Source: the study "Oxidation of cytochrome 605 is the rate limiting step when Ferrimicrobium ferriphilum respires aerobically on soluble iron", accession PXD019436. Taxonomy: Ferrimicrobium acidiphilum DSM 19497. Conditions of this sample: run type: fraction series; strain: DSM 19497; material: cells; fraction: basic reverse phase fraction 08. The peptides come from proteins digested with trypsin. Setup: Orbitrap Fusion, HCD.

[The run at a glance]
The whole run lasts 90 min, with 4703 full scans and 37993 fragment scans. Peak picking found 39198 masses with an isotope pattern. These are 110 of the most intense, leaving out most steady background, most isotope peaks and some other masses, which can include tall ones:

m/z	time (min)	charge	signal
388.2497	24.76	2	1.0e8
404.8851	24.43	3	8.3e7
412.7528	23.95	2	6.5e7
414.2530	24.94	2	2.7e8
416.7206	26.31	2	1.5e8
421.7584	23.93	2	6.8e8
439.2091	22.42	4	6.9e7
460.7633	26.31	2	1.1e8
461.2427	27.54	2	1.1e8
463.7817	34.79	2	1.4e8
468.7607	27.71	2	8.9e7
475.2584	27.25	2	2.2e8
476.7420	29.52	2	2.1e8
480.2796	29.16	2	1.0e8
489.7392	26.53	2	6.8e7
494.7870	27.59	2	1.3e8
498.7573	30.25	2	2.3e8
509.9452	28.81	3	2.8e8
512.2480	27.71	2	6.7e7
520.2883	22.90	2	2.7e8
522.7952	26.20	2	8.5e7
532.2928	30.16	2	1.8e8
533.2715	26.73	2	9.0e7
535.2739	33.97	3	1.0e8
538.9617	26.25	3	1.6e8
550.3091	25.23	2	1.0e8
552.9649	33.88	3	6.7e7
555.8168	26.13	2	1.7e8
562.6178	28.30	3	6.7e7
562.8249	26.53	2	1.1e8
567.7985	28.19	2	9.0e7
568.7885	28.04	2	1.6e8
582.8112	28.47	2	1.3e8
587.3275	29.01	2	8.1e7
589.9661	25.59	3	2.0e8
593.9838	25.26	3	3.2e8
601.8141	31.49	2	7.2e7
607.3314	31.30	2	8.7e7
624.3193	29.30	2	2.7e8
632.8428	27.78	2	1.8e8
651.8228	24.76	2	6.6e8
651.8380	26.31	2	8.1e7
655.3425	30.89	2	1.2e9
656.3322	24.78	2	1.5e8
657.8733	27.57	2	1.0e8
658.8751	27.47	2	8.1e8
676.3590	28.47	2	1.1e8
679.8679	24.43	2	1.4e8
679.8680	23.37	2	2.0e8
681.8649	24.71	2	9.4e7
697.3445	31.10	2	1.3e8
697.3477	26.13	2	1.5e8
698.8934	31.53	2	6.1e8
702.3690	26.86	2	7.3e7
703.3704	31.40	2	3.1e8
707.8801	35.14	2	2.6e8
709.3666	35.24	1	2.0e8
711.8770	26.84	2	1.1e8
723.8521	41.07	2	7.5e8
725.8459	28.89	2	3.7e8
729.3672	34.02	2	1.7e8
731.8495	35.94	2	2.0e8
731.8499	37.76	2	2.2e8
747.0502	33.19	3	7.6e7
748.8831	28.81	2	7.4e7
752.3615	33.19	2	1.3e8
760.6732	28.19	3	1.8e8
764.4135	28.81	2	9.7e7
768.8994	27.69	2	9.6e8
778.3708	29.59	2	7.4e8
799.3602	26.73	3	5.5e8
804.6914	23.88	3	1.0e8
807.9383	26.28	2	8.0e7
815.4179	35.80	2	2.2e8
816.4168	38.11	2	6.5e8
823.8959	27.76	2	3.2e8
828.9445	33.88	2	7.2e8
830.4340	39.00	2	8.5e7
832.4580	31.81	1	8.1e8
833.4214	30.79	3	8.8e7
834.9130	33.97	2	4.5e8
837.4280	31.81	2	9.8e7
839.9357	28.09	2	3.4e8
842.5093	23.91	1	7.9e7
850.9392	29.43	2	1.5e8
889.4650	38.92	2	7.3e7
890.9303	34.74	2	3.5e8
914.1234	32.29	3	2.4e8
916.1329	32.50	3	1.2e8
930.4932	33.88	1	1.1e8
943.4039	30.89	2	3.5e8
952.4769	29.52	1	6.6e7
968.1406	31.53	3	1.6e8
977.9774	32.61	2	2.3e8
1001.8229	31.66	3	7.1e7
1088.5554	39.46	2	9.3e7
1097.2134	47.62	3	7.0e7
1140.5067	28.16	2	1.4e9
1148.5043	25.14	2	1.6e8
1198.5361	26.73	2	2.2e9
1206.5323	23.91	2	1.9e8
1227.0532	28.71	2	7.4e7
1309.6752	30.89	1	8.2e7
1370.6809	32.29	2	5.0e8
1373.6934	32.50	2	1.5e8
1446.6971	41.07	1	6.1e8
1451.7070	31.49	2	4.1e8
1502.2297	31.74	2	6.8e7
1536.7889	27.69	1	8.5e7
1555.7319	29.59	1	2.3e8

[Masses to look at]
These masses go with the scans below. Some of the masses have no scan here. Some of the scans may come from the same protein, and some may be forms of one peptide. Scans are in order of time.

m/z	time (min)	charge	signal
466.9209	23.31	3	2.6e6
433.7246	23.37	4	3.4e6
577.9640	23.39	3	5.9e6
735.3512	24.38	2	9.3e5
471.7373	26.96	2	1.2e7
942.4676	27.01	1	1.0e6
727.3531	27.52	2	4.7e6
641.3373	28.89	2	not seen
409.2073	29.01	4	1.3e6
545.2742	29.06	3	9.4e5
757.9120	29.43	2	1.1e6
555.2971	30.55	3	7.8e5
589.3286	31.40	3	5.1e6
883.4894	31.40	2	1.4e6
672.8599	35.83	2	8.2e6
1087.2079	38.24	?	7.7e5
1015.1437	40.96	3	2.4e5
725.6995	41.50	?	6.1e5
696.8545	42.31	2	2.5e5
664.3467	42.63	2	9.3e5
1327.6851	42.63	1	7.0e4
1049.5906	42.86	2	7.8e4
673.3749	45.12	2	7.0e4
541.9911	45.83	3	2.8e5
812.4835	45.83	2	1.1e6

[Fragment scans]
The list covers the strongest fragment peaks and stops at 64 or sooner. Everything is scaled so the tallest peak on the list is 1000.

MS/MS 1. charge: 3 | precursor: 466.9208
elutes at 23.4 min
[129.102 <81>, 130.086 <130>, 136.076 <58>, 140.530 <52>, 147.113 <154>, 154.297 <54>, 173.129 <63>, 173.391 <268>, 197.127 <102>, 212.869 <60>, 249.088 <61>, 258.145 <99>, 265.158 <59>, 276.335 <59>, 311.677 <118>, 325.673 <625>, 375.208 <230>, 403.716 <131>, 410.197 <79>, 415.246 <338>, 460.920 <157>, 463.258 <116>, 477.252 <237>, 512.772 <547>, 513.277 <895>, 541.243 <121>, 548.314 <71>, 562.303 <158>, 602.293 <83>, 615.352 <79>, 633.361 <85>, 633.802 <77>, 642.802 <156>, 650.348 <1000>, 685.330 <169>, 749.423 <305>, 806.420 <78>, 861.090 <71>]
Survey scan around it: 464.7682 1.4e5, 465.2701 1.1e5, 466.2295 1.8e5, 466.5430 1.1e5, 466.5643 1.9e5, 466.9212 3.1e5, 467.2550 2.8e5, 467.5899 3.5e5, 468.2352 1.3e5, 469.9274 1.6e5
ID: RAGLDHVGFAVEK (confident, 99%)
From: Metallothiol transferase FosB (fosB, A0A0D8FT13)
Peak identities: 129.102 (y1-H2O); 130.086 (y1-NH3); 147.113 (y1); 258.145 (y2-H2O); 325.673 (b6²⁺); 375.208 (b7²⁺); 403.716 (b8²⁺); 460.920 (prec-H2O³⁺); 477.252 (b9²⁺); 512.772 (b10²⁺); 513.277 (b5); 562.303 (b11²⁺); 650.348 (b6); 749.423 (y7); 806.420 (b8)

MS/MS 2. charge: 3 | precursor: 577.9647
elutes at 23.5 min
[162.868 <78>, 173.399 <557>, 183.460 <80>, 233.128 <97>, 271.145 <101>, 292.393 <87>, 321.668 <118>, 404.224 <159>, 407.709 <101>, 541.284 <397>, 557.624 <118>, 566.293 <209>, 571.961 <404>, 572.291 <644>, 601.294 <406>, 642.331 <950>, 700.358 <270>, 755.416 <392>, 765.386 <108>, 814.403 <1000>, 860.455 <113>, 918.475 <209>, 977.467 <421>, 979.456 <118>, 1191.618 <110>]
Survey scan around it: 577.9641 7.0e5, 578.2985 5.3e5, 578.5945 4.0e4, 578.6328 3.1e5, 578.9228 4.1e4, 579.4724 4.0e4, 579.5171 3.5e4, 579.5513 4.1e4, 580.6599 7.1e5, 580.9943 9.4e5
ID: LRTDDVNYLTHTQR (confident, 99%)
From: Glutamate--tRNA ligase (gltX, A0A0D8FW12)
Peak identities: 271.145 (y4²⁺); 321.668 (y5²⁺); 404.224 (y3); 407.709 (b7²⁺); 541.284 (y4); 566.293 (y9²⁺); 571.961 (prec-H2O³⁺); 572.291 (prec-NH3³⁺); 601.294 (b5); 642.331 (y5); 700.358 (b6); 755.416 (y6); 814.403 (b7); 918.475 (y7); 977.467 (b8)

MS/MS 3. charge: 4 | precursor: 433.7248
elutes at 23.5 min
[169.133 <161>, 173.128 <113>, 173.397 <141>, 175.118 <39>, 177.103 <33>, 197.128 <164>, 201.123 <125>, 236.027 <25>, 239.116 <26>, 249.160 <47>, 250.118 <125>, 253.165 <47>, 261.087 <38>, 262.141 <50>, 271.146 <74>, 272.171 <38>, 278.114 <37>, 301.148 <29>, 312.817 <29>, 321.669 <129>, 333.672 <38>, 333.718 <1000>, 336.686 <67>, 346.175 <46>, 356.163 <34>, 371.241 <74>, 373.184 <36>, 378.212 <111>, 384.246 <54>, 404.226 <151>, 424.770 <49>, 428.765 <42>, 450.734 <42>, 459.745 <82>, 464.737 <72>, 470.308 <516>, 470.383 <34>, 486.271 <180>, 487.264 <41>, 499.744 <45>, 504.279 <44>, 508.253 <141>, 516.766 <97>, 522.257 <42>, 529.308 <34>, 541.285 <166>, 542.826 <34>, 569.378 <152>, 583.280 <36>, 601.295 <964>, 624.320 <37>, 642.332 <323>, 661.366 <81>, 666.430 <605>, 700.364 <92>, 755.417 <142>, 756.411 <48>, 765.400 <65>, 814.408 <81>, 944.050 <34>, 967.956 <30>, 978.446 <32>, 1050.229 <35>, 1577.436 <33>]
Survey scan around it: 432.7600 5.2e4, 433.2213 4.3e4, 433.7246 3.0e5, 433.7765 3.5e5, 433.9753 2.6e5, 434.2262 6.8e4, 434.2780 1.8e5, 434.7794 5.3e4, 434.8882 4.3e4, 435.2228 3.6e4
The same neutral mass as scan 2, at another charge and at about the same time. Recurring here: scan 2's b6, b7, y3, y4, y4²⁺, y5, y5²⁺ and y6.
ID: LRTDDVNYLTHTQR (confident, 99%)
From: Glutamate--tRNA ligase (gltX, A0A0D8FW12)
Peak identities: 175.118 (y1); 239.116 (TH internal); 250.118 (NY-CO internal); 253.165 (b2-NH3); 262.141 (y4-H2O²⁺); 271.146 (y4²⁺); 278.114 (NY internal); 301.148 (b5²⁺); 321.669 (y5²⁺); 371.241 (b3); 373.184 (RTD internal); 378.212 (y6²⁺); 404.226 (y3); 450.734 (y7-H2O²⁺); 459.745 (y7²⁺); 486.271 (b4); 508.253 (y8-NH3²⁺); 516.766 (y8²⁺); 541.285 (y4); 583.280 (b5-H2O); 601.295 (b5); 624.320 (y5-H2O); 642.332 (y5); 700.364 (b6); 755.417 (y6); 814.408 (b7)

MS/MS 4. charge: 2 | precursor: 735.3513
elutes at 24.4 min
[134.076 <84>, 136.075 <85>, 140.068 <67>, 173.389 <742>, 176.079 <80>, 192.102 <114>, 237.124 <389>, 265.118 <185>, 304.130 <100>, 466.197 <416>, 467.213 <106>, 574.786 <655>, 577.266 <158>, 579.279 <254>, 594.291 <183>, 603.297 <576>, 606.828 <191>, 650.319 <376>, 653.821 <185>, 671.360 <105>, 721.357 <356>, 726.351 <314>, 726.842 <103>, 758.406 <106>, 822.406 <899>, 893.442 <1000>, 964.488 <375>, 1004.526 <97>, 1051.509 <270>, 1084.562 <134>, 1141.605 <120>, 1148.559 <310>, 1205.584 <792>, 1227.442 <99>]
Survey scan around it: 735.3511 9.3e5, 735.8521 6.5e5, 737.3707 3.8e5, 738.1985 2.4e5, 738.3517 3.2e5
ID: YTGPSAATAAIGM[Oxidation]DK (confident, 99%)
From: D-alanine--D-alanine ligase (ddl, A0A0D8FRK4)
Peak identities: 136.075 (imm Y); 237.124 (a2); 265.118 (b2); 304.130 (b3-H2O); 466.197 (y4); 574.786 (y12²⁺); 577.266 (b6); 579.279 (y5); 594.291 (y13-H2O²⁺); 603.297 (y13²⁺); 650.319 (y6); 653.821 (y14²⁺); 721.357 (y7); 726.351 (prec-H2O²⁺); 726.842 (prec-NH3²⁺); 758.406 (y8-CH4SO); 822.406 (y8); 893.442 (y9); 964.488 (y10); 1051.509 (y11); 1084.562 (y12-CH4SO); 1148.559 (y12); 1205.584 (y13)

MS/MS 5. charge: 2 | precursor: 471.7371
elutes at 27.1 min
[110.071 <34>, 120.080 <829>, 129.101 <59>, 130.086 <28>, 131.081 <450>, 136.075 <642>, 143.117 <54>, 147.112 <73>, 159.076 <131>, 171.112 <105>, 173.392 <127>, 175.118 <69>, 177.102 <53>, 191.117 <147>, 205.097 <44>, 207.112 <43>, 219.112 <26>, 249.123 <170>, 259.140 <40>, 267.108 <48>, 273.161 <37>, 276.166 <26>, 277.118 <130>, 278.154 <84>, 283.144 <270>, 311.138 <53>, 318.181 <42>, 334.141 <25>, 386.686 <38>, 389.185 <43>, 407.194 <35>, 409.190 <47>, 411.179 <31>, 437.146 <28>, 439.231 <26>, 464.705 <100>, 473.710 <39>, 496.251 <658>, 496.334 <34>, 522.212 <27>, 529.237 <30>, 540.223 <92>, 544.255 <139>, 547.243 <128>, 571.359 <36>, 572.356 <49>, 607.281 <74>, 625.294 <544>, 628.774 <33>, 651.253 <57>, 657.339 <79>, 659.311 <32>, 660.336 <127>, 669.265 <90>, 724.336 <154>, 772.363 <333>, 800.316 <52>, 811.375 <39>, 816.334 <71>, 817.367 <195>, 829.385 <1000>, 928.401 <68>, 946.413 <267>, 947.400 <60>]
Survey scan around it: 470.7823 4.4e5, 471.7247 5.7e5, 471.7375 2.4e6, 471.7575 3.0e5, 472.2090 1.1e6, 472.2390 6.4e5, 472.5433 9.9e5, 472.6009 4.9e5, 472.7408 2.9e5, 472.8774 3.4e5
ID: LGFEGYTR (confident, 99%)
From: Glutamate decarboxylase (gadB, A0A0D8FW59)
Peak identities: 120.080 (imm F); 136.075 (imm Y); 143.117 (a2); 171.112 (b2); 175.118 (y1); 177.102 (GF-CO internal); 205.097 (GF internal); 249.123 (FE-CO internal); 259.140 (y2-NH3); 276.166 (y2); 277.118 (FE internal); 318.181 (b3); 334.141 (GFE internal); 386.686 (y6²⁺); 439.231 (y3); 496.251 (y4); 607.281 (y5-H2O); 625.294 (y5); 772.363 (y6); 811.375 (y7-H2O); 829.385 (y7)

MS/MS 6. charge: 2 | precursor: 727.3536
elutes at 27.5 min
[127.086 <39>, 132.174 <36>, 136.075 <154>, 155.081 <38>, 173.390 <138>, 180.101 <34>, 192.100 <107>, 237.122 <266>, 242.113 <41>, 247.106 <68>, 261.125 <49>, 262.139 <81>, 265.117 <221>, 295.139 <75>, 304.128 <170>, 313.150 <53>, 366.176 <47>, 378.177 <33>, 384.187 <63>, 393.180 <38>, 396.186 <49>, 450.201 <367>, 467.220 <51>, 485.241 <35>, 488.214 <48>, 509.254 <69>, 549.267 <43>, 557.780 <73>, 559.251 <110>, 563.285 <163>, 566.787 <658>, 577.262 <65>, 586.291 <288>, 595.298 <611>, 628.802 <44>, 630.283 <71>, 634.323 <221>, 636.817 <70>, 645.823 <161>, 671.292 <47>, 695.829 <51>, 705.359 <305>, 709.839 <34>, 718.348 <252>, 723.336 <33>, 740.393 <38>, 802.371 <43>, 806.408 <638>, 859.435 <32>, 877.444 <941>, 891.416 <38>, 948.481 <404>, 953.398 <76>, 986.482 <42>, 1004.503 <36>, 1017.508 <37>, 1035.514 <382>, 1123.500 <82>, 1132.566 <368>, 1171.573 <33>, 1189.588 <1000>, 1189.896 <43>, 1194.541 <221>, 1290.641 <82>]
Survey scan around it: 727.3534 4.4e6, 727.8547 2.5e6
Against scan 4, this peptide measures about 16.00 Da lighter. The peaks in common include that scan's b2 and b6. Moved by the same mass: scan 4's y4 to 450.201, y5 to 563.285, y6 to 634.323, y7 to 705.359, y8 to 806.408.
ID: YTGPSAATAAIGMDK (confident, 99%)
From: D-alanine--D-alanine ligase (ddl, A0A0D8FRK4)
Peak identities: 127.086 (GP-CO internal); 136.075 (imm Y); 155.081 (GP internal); 237.122 (a2); 242.113 (GPS internal); 247.106 (b2-H2O); 262.139 (y2); 265.117 (b2); 304.128 (b3-H2O); 313.150 (GPSA internal); 393.180 (y3); 450.201 (y4); 488.214 (b5-H2O); 509.254 (y11-H2O²⁺); 549.267 (a6); 557.780 (y12-H2O²⁺); 559.251 (b6-H2O); 563.285 (y5); 566.787 (y12²⁺); 577.262 (b6); 586.291 (y13-H2O²⁺); 595.298 (y13²⁺); 630.283 (b7-H2O); 634.323 (y6); 636.817 (y14-H2O²⁺); 645.823 (y14²⁺); 705.359 (y7); 718.348 (prec-H2O²⁺); 802.371 (b9-H2O); 806.408 (y8); 859.435 (y9-H2O); 877.444 (y9); 891.416 (b10); 948.481 (y10); 1004.503 (b11); 1017.508 (y11-H2O); 1035.514 (y11); 1132.566 (y12); 1171.573 (y13-H2O); 1189.588 (y13); 1290.641 (y14)

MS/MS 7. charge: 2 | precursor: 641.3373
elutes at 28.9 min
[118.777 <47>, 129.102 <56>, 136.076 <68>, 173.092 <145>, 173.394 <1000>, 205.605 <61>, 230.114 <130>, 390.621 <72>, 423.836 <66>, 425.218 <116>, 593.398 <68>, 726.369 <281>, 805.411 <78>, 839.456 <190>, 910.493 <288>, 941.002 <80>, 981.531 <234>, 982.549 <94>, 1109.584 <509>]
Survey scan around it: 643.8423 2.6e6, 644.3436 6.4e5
ID: TAGAAAILTYSDK (confident, 99%)
From: D-alanine--D-alanine ligase (ddl, A0A0D8FRK4)
Peak identities: 129.102 (y1-H2O); 136.076 (imm Y); 173.092 (b2); 230.114 (b3); 425.218 (b6-H2O); 726.369 (y6); 839.456 (y7); 910.493 (y8); 981.531 (y9); 1109.584 (y11)

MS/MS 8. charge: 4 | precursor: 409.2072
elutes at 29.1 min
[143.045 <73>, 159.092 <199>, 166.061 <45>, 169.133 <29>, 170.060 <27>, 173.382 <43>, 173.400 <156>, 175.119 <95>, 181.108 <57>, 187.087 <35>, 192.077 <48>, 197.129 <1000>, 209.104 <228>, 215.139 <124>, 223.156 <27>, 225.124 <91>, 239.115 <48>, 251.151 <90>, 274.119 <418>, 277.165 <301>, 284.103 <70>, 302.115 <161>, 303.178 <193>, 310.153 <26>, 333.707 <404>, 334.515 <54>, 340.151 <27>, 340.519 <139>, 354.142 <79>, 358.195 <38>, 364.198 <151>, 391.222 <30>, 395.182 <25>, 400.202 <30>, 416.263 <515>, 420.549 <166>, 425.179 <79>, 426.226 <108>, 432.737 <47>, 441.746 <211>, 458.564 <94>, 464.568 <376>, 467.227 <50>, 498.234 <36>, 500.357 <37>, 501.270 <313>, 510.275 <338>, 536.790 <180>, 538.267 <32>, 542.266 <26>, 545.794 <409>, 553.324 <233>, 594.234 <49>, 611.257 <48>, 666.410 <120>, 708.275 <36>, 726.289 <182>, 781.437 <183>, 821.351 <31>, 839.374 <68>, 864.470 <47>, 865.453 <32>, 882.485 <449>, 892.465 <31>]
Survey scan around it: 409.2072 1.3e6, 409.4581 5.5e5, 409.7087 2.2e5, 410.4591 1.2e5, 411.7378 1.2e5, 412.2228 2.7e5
ID: EIDWAHTDLHIQR (confident, 99%)
From: 6-aminohexanoate-cyclic-dimer hydrolase (nylA2, A0A0D8FW29)
Peak identities: 159.092 (imm W); 175.119 (y1); 181.108 (AH-CO internal); 209.104 (AH internal); 215.139 (a2); 223.156 (LH-CO internal); 225.124 (b2-H2O); 239.115 (HT internal); 251.151 (LH internal); 274.119 (DW-CO internal); 277.165 (y4²⁺); 302.115 (DW internal); 303.178 (y2); 310.153 (AHT internal); 333.707 (y5²⁺); 340.151 (b3-H2O); 340.519 (y8³⁺); 354.142 (HTD internal); 364.198 (y9³⁺); 391.222 (y6²⁺); 395.182 (WAH internal); 416.263 (y3); 425.179 (AHTD internal); 426.226 (y10³⁺); 432.737 (y7-H2O²⁺); 441.746 (y7²⁺); 464.568 (y11³⁺); 467.227 (HTDL internal); 501.270 (y8-H2O²⁺); 510.275 (y8²⁺); 536.790 (y9-H2O²⁺); 545.794 (y9²⁺); 553.324 (y4); 666.410 (y5); 781.437 (y6); 864.470 (y7-H2O); 865.453 (y7-NH3); 882.485 (y7)

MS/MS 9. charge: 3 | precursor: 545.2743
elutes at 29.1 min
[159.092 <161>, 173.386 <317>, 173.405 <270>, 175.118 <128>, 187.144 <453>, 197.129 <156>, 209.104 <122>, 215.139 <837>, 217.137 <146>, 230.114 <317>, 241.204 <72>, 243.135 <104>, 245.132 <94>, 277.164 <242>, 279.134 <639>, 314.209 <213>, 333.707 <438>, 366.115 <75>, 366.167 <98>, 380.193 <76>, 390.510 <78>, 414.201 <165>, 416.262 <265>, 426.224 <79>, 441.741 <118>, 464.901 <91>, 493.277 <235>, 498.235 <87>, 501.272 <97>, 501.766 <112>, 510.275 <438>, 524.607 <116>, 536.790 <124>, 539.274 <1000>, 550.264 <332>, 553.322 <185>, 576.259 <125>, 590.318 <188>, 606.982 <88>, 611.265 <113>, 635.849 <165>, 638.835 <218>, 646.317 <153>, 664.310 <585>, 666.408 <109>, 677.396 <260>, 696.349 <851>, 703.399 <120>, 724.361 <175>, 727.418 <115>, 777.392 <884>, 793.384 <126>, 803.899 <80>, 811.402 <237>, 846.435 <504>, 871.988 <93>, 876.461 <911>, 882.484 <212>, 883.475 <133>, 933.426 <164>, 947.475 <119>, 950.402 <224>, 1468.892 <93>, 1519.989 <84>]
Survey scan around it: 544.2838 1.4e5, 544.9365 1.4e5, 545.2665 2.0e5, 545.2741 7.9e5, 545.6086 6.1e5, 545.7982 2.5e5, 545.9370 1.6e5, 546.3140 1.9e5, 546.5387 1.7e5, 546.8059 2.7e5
The same neutral mass as scan 8, at another charge and at about the same time. Shared peaks include that scan's y4, y4²⁺, y5, y5²⁺, y7, y7²⁺, y8²⁺ and y10³⁺.
ID: EIDWAHTDLHIQR (confident, 99%)
From: 6-aminohexanoate-cyclic-dimer hydrolase (nylA2, A0A0D8FW29)
Peak identities: 159.092 (imm W); 175.118 (y1); 215.139 (a2); 243.135 (b2); 277.164 (y4²⁺); 333.707 (y5²⁺); 416.262 (y3); 426.224 (y10³⁺); 441.741 (y7²⁺); 501.272 (y8-H2O²⁺); 501.766 (y8-NH3²⁺); 510.275 (y8²⁺); 536.790 (y9-H2O²⁺); 539.274 (prec-H2O³⁺); 553.322 (y4); 638.835 (y10²⁺); 666.408 (y5); 696.349 (y11²⁺); 882.484 (y7); 950.402 (b8-H2O)
Looks chimeric with: TLVINPYDR, 2+, precursor 545.80. Ions: 314.209 (b3); 550.264 (y4); 664.310 (y5); 777.392 (y6); 876.461 (y7)

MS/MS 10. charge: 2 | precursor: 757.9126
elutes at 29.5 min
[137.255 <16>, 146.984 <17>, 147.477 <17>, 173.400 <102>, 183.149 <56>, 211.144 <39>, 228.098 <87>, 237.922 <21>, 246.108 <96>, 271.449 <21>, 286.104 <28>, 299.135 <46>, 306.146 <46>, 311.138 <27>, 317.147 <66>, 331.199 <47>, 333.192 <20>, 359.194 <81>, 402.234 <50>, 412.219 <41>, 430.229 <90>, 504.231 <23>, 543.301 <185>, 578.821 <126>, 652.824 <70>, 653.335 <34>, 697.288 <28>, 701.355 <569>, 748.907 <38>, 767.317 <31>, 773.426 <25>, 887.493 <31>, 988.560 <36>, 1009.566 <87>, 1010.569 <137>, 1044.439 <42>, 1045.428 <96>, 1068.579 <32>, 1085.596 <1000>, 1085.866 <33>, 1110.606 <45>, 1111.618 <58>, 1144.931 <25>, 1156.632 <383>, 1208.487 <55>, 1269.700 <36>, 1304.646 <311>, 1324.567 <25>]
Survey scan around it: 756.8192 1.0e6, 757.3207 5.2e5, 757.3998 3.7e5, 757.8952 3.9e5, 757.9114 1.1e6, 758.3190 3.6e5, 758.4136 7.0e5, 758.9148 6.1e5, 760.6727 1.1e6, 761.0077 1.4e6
ID: SSAIAPTNVELVASR (fairly confident, 90%)
From: UDP-N-acetylmuramate--L-alanine ligase (murC2, A0A0D8FTN4)
Peak identities: 228.098 (b3-H2O); 246.108 (b3); 331.199 (a4); 333.192 (y3); 359.194 (b4); 402.234 (a5); 412.219 (b5-H2O); 430.229 (b5); 543.301 (y10²⁺); 578.821 (y11²⁺); 748.907 (prec-H2O²⁺); 887.493 (y8); 1068.579 (y10-NH3); 1085.596 (y10); 1156.632 (y11)

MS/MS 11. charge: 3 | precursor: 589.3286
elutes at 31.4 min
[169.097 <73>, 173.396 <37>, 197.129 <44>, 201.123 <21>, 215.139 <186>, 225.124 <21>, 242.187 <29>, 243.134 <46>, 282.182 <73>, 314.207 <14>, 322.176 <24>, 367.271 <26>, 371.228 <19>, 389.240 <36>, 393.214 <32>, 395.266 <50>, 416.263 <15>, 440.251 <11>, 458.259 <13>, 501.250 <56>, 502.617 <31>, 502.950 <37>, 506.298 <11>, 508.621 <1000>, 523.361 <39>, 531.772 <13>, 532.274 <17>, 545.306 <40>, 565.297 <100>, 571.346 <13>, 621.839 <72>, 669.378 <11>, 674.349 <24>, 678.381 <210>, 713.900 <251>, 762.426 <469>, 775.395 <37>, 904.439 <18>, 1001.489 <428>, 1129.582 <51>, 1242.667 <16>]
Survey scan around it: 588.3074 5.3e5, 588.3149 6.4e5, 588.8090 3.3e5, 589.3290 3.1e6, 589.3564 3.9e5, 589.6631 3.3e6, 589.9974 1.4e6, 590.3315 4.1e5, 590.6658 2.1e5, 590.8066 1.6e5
ID: ELPALLKPETEEQLR (confident, 99%)
From: D-alanine--D-alanine ligase (ddl, A0A0D8FRK4)
Peak identities: 169.097 (PA internal); 215.139 (a2); 225.124 (b2-H2O); 242.187 (LK internal); 243.134 (b2); 282.182 (LPA internal); 322.176 (b3-H2O); 393.214 (b4-H2O); 395.266 (LPAL internal); 416.263 (y3); 501.250 (y8²⁺); 506.298 (b5-H2O); 508.621 (y13³⁺); 523.361 (PALLK internal); 545.306 (y4); 565.297 (y9²⁺); 621.839 (y10²⁺); 669.378 (y11-H2O²⁺); 674.349 (y5); 678.381 (y11²⁺); 713.900 (y12²⁺); 762.426 (y13²⁺); 775.395 (y6); 904.439 (y7); 1001.489 (y8); 1129.582 (y9); 1242.667 (y10)

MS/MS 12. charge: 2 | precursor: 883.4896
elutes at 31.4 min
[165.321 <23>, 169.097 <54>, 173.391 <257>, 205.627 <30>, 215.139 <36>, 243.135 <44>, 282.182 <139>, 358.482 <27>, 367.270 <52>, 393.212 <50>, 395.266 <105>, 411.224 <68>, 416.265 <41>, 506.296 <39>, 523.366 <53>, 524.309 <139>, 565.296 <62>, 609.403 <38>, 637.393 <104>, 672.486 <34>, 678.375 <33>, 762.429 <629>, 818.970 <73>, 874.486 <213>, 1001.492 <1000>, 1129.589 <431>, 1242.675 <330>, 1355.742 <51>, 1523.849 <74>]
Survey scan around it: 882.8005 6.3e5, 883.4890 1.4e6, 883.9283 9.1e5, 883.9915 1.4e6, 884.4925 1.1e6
Same neutral mass as scan 11, in a different charge state and at about the same time. The peaks in common include scan 11's b2, y3, y8, y9, y9²⁺, y10, y11²⁺ and y13²⁺.
ID: ELPALLKPETEEQLR (confident, 99%)
From: D-alanine--D-alanine ligase (ddl, A0A0D8FRK4)
Peak identities: 169.097 (PA internal); 215.139 (a2); 243.135 (b2); 282.182 (LPA internal); 393.212 (b4-H2O); 395.266 (LPAL internal); 411.224 (b4); 416.265 (y3); 506.296 (b5-H2O); 524.309 (b5); 565.296 (y9²⁺); 609.403 (a6); 637.393 (b6); 678.375 (y11²⁺); 762.429 (y13²⁺); 818.970 (y14²⁺); 874.486 (prec-H2O²⁺); 1001.492 (y8); 1129.589 (y9); 1242.675 (y10); 1355.742 (y11); 1523.849 (y13)

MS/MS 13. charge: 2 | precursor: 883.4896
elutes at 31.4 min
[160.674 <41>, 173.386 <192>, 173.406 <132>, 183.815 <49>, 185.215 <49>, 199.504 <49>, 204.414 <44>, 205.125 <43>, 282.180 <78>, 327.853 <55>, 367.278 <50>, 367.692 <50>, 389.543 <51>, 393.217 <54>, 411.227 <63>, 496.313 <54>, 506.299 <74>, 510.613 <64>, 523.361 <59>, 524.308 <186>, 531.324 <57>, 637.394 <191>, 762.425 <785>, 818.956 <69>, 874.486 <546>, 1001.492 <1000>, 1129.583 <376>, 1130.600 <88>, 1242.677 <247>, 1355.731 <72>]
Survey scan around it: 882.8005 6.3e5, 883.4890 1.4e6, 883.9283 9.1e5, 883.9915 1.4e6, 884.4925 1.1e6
The same precursor as scan 12 and at about the same time. Shared peaks include that scan's b4, b5, b6, y8, y9, y10 and y13²⁺.
ID: ELPALLKPETEEQLR (fairly confident, 90%)
From: D-alanine--D-alanine ligase (ddl, A0A0D8FRK4)
Peak identities: 282.180 (LPA internal); 393.217 (b4-H2O); 411.227 (b4); 496.313 (a5); 506.299 (b5-H2O); 523.361 (PALLK internal); 524.308 (b5); 637.394 (b6); 762.425 (y13²⁺); 874.486 (prec-H2O²⁺); 1001.492 (y8); 1129.583 (y9); 1242.677 (y10)

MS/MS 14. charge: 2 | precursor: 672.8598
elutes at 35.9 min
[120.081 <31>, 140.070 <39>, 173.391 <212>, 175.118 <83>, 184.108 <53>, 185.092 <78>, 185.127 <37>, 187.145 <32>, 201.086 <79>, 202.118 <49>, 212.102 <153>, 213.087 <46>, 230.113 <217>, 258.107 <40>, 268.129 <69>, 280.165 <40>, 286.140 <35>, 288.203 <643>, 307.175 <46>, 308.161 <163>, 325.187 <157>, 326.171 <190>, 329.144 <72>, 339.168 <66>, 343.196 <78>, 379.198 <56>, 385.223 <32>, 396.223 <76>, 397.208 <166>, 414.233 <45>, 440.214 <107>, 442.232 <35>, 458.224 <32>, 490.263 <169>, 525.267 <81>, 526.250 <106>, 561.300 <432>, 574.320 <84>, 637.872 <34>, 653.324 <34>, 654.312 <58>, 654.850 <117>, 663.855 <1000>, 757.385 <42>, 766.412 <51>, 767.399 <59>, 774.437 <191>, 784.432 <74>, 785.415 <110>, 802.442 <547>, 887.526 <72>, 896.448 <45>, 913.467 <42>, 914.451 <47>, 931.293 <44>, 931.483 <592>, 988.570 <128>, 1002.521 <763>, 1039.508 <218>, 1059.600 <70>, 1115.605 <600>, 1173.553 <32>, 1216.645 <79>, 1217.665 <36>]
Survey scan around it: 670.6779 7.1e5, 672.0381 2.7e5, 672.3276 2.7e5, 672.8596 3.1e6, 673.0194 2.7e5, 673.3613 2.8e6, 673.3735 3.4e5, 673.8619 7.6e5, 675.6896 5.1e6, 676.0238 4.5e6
ID: QTLAEQLASDIR (confident, 99%)
From: D-alanine--D-alanine ligase (ddl, A0A0D8FRK4)
Peak identities: 175.118 (y1); 185.127 (LA internal); 201.086 (AE internal); 202.118 (a2); 212.102 (b2-H2O); 213.087 (b2-NH3); 230.113 (b2); 258.107 (EQ internal); 288.203 (y2); 325.187 (b3-H2O); 326.171 (b3-NH3); 329.144 (AEQ internal); 343.196 (b3); 385.223 (y3-H2O); 396.223 (b4-H2O); 397.208 (b4-NH3); 414.233 (b4); 442.232 (LAEQ internal); 490.263 (y4); 525.267 (b5-H2O); 526.250 (b5-NH3); 561.300 (y5); 653.324 (b6-H2O); 654.312 (b6-NH3); 663.855 (prec-H2O²⁺); 766.412 (b7-H2O); 767.399 (b7-NH3); 785.415 (y7-NH3); 802.442 (y7); 913.467 (y8-H2O); 914.451 (y8-NH3); 931.483 (y8); 1002.521 (y9); 1039.508 (b10-H2O); 1115.605 (y10); 1216.645 (y11)

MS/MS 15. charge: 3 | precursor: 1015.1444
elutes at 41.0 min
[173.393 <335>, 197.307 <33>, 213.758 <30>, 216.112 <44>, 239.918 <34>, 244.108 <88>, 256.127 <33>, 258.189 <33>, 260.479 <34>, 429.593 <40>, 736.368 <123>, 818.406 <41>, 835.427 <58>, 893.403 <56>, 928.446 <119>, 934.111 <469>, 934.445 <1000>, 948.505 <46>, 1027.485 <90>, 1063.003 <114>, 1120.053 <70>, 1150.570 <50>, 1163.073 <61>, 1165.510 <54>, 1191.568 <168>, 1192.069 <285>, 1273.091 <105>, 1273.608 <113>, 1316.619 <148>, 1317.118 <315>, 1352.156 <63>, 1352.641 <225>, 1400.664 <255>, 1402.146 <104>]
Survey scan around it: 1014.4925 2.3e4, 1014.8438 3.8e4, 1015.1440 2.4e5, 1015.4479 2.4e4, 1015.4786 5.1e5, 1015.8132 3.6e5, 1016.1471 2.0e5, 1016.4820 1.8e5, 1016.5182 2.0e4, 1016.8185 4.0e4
ID: GWPASYGSLASSEDLKDESDLVVEGFER (fairly confident, 90%)
From: 6-aminohexanoate-cyclic-dimer hydrolase (nylA2, A0A0D8FW29)
Peak identities: 216.112 (a2); 244.108 (b2); 256.127 (PAS internal); 736.368 (y6); 818.406 (y14²⁺); 835.427 (y7); 934.111 (y26³⁺); 934.445 (y26³⁺ M+1); 948.505 (y8); 1027.485 (y18²⁺); 1063.003 (y19²⁺); 1150.570 (y10); 1163.073 (y21²⁺); 1191.568 (y22²⁺); 1192.069 (y22²⁺ M+1); 1273.091 (y23²⁺); 1316.619 (y24²⁺); 1317.118 (y24²⁺ M+1); 1352.156 (y25²⁺); 1400.664 (y26²⁺)

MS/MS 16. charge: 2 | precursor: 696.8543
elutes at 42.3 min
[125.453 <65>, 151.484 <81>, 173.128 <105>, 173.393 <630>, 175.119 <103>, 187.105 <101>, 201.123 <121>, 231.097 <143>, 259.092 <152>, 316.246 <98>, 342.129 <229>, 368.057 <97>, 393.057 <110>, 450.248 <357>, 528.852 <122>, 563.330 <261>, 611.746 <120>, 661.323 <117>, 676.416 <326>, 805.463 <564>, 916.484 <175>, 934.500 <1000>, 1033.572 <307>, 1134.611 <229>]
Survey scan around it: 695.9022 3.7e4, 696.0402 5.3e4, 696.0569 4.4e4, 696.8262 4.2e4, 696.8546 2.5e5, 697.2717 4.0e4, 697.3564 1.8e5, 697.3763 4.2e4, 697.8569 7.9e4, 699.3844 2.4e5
ID: EETVEELLGFAR (confident, 99%)
From: Anthranilate phosphoribosyltransferase (trpD, A0A0D8FU01)
Peak identities: 173.128 (TV-CO internal); 175.119 (y1); 201.123 (TV internal); 231.097 (a2); 259.092 (b2); 342.129 (b3-H2O); 450.248 (y4); 563.330 (y5); 676.416 (y6); 805.463 (y7); 916.484 (y8-H2O); 934.500 (y8); 1033.572 (y9); 1134.611 (y10)

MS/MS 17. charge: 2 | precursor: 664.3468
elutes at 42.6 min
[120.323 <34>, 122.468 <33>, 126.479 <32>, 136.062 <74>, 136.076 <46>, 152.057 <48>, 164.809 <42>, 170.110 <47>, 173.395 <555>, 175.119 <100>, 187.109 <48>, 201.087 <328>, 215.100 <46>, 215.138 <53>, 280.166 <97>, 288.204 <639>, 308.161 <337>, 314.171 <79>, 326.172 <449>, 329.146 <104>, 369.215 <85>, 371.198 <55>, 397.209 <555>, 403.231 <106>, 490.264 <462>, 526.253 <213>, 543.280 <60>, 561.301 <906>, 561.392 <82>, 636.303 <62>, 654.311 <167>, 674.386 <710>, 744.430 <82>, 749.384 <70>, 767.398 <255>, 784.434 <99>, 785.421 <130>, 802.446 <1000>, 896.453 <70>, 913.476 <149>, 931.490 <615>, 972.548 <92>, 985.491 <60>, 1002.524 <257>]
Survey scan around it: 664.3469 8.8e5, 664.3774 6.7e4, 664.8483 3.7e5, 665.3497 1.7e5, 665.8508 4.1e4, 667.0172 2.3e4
Compared with scan 14, the neutral mass is about 17.03 Da lighter. Shared peaks include that scan's y1, y2, y4, y5, y7, y8 and y9. Shifted by that mass: scan 14's b3 to 326.172, b4 to 397.209.
ID: [Gln->pyro-Glu]-QTLAEQLASDIR (confident, 99%)
From: D-alanine--D-alanine ligase (ddl, A0A0D8FRK4)
Peak identities: 175.119 (y1); 201.087 (AE internal); 215.138 (TL internal); 288.204 (y2); 308.161 (b3-H2O); 314.171 (LAE internal); 326.172 (b3); 329.146 (AEQ internal); 369.215 (a4); 397.209 (b4); 403.231 (y3); 490.264 (y4); 526.253 (b5); 561.301 (y5); 636.303 (b6-H2O); 654.311 (b6); 674.386 (y6); 749.384 (b7-H2O); 767.398 (b7); 784.434 (y7-H2O); 785.421 (y7-NH3); 802.446 (y7); 913.476 (y8-H2O); 931.490 (y8); 985.491 (y9-NH3); 1002.524 (y9)

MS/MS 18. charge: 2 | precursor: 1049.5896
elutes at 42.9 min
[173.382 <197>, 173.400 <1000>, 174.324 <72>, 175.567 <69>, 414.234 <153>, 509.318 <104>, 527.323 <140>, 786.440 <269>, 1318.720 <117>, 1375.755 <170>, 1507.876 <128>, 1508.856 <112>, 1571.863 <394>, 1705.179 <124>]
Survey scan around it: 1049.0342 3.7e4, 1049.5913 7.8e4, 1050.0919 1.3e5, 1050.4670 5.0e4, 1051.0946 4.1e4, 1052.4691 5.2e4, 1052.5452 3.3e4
ID: LAITGAPVGPPLFTSM[Oxidation]AILGR (tentative, 60%)
From: Glutamate--tRNA ligase (gltX, A0A0D8FW12), if the peptide is right
Peak identities: 509.318 (b6-H2O); 527.323 (b6); 786.440 (y15²⁺); 1318.720 (y12); 1375.755 (y13); 1507.876 (y15-CH4SO); 1571.863 (y15)

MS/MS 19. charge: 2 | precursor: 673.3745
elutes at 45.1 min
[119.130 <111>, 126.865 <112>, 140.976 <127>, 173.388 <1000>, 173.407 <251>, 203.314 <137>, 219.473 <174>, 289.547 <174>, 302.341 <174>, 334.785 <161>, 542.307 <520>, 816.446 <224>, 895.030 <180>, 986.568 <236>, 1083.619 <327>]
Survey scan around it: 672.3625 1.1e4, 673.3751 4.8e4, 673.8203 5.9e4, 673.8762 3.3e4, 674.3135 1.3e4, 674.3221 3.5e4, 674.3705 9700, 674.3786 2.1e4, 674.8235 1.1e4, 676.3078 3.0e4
ID: VYPGLGWVLWR (fairly confident, 90%)
From: Glutamate decarboxylase (gadB, A0A0D8FW59)
Peak identities: 542.307 (y9²⁺); 816.446 (y6); 986.568 (y8); 1083.619 (y9)

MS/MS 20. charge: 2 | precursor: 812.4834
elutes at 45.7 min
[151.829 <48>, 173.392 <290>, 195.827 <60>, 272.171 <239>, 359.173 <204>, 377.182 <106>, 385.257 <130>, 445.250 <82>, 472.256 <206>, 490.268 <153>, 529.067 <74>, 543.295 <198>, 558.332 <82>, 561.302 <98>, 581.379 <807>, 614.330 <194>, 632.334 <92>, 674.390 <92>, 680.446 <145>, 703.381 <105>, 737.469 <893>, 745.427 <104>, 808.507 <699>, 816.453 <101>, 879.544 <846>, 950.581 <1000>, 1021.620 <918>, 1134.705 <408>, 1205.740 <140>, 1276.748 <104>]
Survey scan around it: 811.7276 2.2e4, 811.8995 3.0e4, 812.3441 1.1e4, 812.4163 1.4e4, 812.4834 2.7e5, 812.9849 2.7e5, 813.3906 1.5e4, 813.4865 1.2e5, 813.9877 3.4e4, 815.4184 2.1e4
ID: LSFAALAAAAGVPVLPR (confident, 99%)
From: D-alanine--D-alanine ligase (ddl, A0A0D8FRK4)
Peak identities: 272.171 (y2); 377.182 (SFAA internal); 385.257 (y3); 472.256 (b5-H2O); 490.268 (b5); 581.379 (y5); 674.390 (b7); 680.446 (y6); 737.469 (y7); 745.427 (b8); 808.507 (y8); 879.544 (y9); 950.581 (y10); 1021.620 (y11); 1134.705 (y12); 1205.740 (y13)

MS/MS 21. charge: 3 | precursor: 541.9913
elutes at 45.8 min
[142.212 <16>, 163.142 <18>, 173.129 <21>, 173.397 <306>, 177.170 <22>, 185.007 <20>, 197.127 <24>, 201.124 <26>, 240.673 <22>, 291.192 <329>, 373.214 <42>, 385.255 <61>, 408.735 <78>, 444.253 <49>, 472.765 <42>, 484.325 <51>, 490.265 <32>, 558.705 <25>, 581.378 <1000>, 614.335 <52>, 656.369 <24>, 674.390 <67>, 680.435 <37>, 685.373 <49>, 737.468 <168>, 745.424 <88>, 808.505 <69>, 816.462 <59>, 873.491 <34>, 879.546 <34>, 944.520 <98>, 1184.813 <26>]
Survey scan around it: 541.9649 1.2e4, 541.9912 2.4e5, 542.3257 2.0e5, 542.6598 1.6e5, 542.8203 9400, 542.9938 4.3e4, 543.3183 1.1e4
The same neutral mass as scan 20, in a different charge state and at about the same time. The peaks in common include that scan's b5, b7, b8, y3, y5, y7, y8 and y9.
ID: LSFAALAAAAGVPVLPR (confident, 99%)
From: D-alanine--D-alanine ligase (ddl, A0A0D8FRK4)
Peak identities: 173.129 (a2); 197.127 (VP internal); 201.124 (b2); 291.192 (y5²⁺); 385.255 (y3); 484.325 (y4); 490.265 (b5); 581.378 (y5); 674.390 (b7); 737.468 (y7); 745.424 (b8); 808.505 (y8); 816.462 (b9); 879.546 (y9); 944.520 (b11)

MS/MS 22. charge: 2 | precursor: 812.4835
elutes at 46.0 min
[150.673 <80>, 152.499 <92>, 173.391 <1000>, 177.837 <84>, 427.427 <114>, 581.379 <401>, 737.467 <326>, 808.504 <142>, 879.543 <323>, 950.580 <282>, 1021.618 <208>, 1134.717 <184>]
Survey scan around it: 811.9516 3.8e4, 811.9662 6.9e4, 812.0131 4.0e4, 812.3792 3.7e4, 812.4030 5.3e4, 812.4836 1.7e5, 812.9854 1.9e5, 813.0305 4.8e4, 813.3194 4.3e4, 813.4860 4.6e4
The same precursor as scan 20 and at about the same time. The peaks in common include scan 20's y5, y7, y8, y9, y10 and y11.
ID: LSFAALAAAAGVPVLPR (fairly confident, 90%)
From: D-alanine--D-alanine ligase (ddl, A0A0D8FRK4)
Peak identities: 581.379 (y5); 737.467 (y7); 808.504 (y8); 879.543 (y9); 950.580 (y10); 1021.618 (y11)

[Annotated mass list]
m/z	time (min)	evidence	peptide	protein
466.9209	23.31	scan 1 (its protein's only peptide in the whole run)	RAGLDHVGFAVEK	fosB (rests on one peptide)
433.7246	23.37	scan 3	LRTDDVNYLTHTQR	gltX
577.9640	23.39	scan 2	LRTDDVNYLTHTQR	gltX
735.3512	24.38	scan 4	YTGPSAATAAIGM[Oxidation]DK	ddl
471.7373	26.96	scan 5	LGFEGYTR	gadB
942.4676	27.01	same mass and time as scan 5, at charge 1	LGFEGYTR	gadB
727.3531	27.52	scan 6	YTGPSAATAAIGMDK	ddl
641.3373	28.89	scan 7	TAGAAAILTYSDK	ddl
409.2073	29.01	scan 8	EIDWAHTDLHIQR	nylA2
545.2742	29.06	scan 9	EIDWAHTDLHIQR	nylA2
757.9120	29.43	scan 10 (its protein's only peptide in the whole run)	SSAIAPTNVELVASR	murC2 (rests on one peptide)
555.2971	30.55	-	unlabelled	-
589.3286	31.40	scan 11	ELPALLKPETEEQLR	ddl
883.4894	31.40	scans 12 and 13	ELPALLKPETEEQLR	ddl
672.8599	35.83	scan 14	QTLAEQLASDIR	ddl
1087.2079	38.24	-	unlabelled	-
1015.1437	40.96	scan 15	GWPASYGSLASSEDLKDESDLVVEGFER	nylA2
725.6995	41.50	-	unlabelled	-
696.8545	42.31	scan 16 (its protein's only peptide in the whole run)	EETVEELLGFAR	trpD (rests on one peptide)
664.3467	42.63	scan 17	[Gln->pyro-Glu]-QTLAEQLASDIR	ddl
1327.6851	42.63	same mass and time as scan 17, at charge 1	[Gln->pyro-Glu]-QTLAEQLASDIR	ddl
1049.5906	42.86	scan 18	LAITGAPVGPPLFTSM[Oxidation]AILGR (uncertain)	gltX, if the peptide is right
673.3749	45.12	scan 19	VYPGLGWVLWR	gadB
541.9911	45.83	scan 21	LSFAALAAAAGVPVLPR	ddl
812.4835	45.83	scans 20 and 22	LSFAALAAAAGVPVLPR	ddl

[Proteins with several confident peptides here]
- Scans 4, 6, 7, 11, 12, 13, 14, 17, 20, 21 and 22: 5 peptides of D-alanine--D-alanine ligase (ddl, A0A0D8FRK4). These scans cover residues 125-156, 238-250, 263-277 and 327-338 of its 369 residues.
- Scans 5 and 19: 2 peptides of Glutamate decarboxylase (gadB, A0A0D8FW59). These scans cover residues 283-293 and 337-344 of its 466 residues.
- Scans 8, 9 and 15: 2 peptides of 6-aminohexanoate-cyclic-dimer hydrolase (nylA2, A0A0D8FW29). These scans cover residues 176-203 and 411-423 of its 559 residues.